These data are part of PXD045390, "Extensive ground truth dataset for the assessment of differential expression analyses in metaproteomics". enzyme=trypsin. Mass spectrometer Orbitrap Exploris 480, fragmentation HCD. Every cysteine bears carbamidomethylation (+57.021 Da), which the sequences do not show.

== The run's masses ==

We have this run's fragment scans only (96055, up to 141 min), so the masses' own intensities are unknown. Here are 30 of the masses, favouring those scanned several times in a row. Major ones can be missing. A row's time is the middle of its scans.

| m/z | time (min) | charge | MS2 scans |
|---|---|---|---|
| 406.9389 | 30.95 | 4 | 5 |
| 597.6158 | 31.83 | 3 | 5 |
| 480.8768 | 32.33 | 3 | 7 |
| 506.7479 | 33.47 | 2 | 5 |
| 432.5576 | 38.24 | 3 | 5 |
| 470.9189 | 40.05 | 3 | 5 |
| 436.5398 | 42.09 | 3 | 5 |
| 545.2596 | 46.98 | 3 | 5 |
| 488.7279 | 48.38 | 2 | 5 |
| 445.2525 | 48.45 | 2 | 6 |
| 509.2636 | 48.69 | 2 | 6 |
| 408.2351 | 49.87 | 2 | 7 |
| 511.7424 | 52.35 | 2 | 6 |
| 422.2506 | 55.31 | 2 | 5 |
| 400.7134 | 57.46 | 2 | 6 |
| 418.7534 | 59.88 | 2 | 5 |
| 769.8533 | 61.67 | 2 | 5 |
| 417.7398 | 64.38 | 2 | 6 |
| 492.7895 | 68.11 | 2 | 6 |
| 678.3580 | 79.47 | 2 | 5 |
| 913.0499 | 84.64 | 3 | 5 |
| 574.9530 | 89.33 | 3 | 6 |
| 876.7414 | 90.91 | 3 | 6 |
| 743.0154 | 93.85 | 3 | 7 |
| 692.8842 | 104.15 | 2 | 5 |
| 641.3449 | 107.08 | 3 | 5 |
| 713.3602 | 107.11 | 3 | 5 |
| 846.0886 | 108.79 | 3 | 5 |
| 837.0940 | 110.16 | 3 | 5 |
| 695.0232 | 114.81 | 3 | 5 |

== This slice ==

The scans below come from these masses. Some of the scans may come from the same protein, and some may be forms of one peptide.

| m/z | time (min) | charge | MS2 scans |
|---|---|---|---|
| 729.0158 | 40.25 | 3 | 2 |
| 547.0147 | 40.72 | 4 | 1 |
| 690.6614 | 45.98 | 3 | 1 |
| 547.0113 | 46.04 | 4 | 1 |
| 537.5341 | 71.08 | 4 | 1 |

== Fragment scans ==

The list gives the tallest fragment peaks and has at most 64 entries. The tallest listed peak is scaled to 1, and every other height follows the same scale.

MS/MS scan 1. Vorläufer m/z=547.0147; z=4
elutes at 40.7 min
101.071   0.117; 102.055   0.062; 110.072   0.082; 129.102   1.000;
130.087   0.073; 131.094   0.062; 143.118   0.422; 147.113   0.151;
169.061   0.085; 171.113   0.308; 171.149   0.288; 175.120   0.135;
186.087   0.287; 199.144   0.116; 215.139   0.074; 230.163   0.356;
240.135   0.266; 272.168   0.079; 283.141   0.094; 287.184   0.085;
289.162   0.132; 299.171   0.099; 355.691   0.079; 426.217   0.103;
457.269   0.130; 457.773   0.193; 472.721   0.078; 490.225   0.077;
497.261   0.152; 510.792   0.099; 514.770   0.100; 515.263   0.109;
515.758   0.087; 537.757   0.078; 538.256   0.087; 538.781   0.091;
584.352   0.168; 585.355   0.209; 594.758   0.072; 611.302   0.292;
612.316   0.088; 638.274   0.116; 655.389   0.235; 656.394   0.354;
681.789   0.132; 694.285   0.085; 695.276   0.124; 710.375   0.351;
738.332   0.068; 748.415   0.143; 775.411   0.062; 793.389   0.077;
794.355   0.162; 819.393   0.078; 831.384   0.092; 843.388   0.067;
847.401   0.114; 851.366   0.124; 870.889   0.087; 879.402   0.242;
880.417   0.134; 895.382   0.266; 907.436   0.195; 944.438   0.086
Annotated peaks: 175.12 y1; 289.16 y2; 426.22 y3; 497.26 y4; 611.30 y5; 944.44 y8; 472.72 y8^2; 594.76 y10^2; 638.27 y11^2; 681.79 y12^2; 879.40 y16^2; 171.11 b2; 710.38 b7; 355.69 b7^2; 738.33 b14^2; 880.42 b17^2; 847.40 y16-64^2; 870.89 y16-17^2; 143.12 a2; 283.14 int. PGQ; 299.17 int. GQL; 101.07 imm. Q; 102.06 imm. E; 110.07 imm. H
Peptide: VAEKPGQLSSDESM[+15.9949]VNAHNR
Match probability: 99%
From: Exopolysaccharide glucosyl ketal-pyruvate-transferase (pssM, Q9FCP2, Rhizobium leguminosarum)

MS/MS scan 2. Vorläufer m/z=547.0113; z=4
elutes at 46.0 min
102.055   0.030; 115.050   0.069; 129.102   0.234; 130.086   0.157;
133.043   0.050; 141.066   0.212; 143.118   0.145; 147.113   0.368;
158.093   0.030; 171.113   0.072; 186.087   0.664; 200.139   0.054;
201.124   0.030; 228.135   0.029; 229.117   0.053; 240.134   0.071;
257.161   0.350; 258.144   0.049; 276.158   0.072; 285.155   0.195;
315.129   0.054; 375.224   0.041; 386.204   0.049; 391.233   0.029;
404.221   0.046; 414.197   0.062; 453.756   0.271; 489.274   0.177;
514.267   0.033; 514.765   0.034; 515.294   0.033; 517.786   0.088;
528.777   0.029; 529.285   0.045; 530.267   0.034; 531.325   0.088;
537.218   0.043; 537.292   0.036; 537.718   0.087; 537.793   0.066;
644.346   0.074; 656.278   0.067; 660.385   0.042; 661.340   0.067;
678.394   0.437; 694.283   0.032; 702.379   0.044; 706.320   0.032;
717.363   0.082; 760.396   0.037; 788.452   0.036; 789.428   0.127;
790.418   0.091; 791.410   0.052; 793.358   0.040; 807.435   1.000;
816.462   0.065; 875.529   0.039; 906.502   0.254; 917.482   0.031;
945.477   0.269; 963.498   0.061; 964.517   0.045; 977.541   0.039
Annotated peaks: 171.11 b2; 158.09 y1-17; 793.36 y14-18^2; 143.12 a2; 102.06 imm. E
Peptide: VAEKPGQLSSDESM[+15.9949]VNAHNR
Match probability: 40%
From: Exopolysaccharide glucosyl ketal-pyruvate-transferase (pssM, Q9FCP2, Rhizobium leguminosarum), if the peptide is right
Probably co-isolated: GGAVEFRVEK (2+, m/z 546.30): 115.05 b2; 147.11 y1; 186.09 b3; 276.16 y2; 285.16 b4; 375.22 y3; 414.20 b5; 531.33 y4; 678.39 y5; 717.36 b7; 807.44 y6; 906.50 y7; 945.48 b9; 977.54 y8

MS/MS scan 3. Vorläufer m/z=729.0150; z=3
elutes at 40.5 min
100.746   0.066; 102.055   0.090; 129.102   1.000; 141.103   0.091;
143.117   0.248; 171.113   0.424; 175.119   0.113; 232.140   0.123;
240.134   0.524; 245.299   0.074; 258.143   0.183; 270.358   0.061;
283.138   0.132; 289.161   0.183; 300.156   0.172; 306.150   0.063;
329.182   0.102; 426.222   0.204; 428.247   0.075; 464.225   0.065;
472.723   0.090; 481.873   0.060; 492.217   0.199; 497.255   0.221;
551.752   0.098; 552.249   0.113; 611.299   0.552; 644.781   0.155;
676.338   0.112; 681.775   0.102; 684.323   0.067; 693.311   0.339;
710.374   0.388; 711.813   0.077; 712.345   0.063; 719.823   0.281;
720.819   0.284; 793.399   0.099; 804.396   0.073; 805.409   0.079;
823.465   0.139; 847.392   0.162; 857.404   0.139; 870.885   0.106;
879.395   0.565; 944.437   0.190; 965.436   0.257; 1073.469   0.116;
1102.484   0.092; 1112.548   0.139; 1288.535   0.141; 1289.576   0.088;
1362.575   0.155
The same neutral mass as scan 1, in a different charge state and at about the same time. Shared peaks include that scan's y2, y3, y4, y5, y8, y8^2, y12^2 and y16^2.
Annotated peaks: 175.12 y1; 289.16 y2; 426.22 y3; 497.26 y4; 611.30 y5; 306.15 y5^2; 857.40 y7; 944.44 y8; 472.72 y8^2; 1073.47 y9; 1362.58 y12; 681.78 y12^2; 879.40 y16^2; 171.11 b2; 300.16 b3; 428.25 b4; 710.37 b7; 823.47 b8; 1112.55 b11; 793.40 y7-64; 847.39 y16-64^2; 870.89 y16-17^2; 143.12 a2; 240.13 int. EK-18; 258.14 int. EK; 283.14 int. PGQ; 329.18 int. AEK; 102.06 imm. E
Peptide: VAEKPGQLSSDESM[+15.9949]VNAHNR
Match probability: 99%
From: Exopolysaccharide glucosyl ketal-pyruvate-transferase (pssM, Q9FCP2, Rhizobium leguminosarum)

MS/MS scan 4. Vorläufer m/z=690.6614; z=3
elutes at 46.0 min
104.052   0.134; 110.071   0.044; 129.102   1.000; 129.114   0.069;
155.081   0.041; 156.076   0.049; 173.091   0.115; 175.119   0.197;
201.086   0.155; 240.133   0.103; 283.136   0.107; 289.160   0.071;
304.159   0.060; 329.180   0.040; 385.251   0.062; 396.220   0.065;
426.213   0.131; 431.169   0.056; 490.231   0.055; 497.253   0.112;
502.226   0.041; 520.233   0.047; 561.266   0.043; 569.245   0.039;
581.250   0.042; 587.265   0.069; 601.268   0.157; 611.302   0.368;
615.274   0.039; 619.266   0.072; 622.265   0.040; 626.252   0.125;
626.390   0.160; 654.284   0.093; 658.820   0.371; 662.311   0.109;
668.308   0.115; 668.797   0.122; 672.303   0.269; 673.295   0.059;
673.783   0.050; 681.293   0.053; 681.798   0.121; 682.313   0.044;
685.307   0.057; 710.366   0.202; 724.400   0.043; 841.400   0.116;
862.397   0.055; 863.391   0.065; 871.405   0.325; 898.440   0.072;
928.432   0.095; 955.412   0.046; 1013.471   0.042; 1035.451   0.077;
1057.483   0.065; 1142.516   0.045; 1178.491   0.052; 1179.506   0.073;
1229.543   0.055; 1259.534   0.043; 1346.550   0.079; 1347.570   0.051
Compared with scan 3, the neutral mass is about 115.06 Da lighter. The peaks in common include that scan's y1, y2, y3, y4 and y5.
Annotated peaks: 175.12 y1; 289.16 y2; 426.21 y3; 497.25 y4; 611.30 y5; 710.37 y6; 841.40 y7; 928.43 y8; 1057.48 y9; 1259.53 y11; 1346.55 y12; 673.78 y12^2; 871.41 y16^2; 201.09 b2; 329.18 b3; 724.40 b7; 898.44 b9; 1013.47 b10; 1142.52 b11; 1229.54 b12; 615.27 b12^2; 520.23 y9-18^2; 862.40 y16-18^2; 672.30 b13-17^2; 173.09 a2; 155.08 int. PG; 283.14 int. PGQ; 396.22 int. PGQL; 104.05 imm. M; 110.07 imm. H; 129.11 imm. R
Peptide: AEKPGQLSSDESMVNAHNR
Match probability: 99%
From: Exopolysaccharide glucosyl ketal-pyruvate-transferase (pssM, Q9FCP2, Rhizobium leguminosarum)

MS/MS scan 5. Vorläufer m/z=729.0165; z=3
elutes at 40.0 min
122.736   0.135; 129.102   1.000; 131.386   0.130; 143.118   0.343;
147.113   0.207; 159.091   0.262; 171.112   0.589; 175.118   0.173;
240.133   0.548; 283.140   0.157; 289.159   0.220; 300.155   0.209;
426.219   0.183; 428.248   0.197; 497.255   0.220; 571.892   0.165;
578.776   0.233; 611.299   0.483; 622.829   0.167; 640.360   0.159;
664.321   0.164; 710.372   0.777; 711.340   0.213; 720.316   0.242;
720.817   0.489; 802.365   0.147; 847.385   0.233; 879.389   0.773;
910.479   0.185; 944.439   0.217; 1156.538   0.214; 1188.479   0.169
Same neutral mass as scan 1, in a different charge state. The peaks in common include scan 1's b7, y1, y2, y3, y4, y5, y8 and y16^2.
Annotated peaks: 175.12 y1; 289.16 y2; 426.22 y3; 497.26 y4; 611.30 y5; 944.44 y8; 802.37 y14^2; 879.39 y16^2; 171.11 b2; 300.16 b3; 428.25 b4; 710.37 b7; 143.12 a2; 283.14 int. PGQ
Peptide: VAEKPGQLSSDESM[+15.9949]VNAHNR
Match probability: 99%
From: Exopolysaccharide glucosyl ketal-pyruvate-transferase (pssM, Q9FCP2, Rhizobium leguminosarum)

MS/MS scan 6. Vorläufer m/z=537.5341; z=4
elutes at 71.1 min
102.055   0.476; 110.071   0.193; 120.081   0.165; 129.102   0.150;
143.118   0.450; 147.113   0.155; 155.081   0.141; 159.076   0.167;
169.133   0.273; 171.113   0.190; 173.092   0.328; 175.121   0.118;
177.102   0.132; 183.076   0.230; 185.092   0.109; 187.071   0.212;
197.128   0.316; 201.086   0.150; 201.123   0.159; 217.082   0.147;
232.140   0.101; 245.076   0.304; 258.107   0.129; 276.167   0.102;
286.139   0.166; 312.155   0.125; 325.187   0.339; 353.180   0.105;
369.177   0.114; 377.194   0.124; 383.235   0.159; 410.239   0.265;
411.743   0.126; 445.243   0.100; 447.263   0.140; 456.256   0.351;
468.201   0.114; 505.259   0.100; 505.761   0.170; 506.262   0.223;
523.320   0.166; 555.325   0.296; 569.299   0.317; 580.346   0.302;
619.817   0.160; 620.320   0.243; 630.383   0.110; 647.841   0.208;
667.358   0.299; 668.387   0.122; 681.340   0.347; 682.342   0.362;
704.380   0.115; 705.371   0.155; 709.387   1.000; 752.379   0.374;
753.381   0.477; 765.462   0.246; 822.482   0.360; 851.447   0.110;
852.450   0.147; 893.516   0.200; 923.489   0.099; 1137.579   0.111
Annotated peaks: -
Peptide: no confident match

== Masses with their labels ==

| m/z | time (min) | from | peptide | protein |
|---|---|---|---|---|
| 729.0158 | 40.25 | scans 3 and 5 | VAEKPGQLSSDESM[+15.9949]VNAHNR | pssM |
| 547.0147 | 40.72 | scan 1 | VAEKPGQLSSDESM[+15.9949]VNAHNR | pssM |
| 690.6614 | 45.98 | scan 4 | AEKPGQLSSDESMVNAHNR | pssM |
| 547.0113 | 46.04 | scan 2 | VAEKPGQLSSDESM[+15.9949]VNAHNR (only a guess) | pssM, if the peptide is right |
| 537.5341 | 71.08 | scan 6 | unknown | - |

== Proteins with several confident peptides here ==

- Scans 1, 3, 4 and 5: 2 peptides of Exopolysaccharide glucosyl ketal-pyruvate-transferase (pssM, Q9FCP2, Rhizobium leguminosarum). These scans cover residues 261-280 of its 300 residues. Scan 2 may belong here too.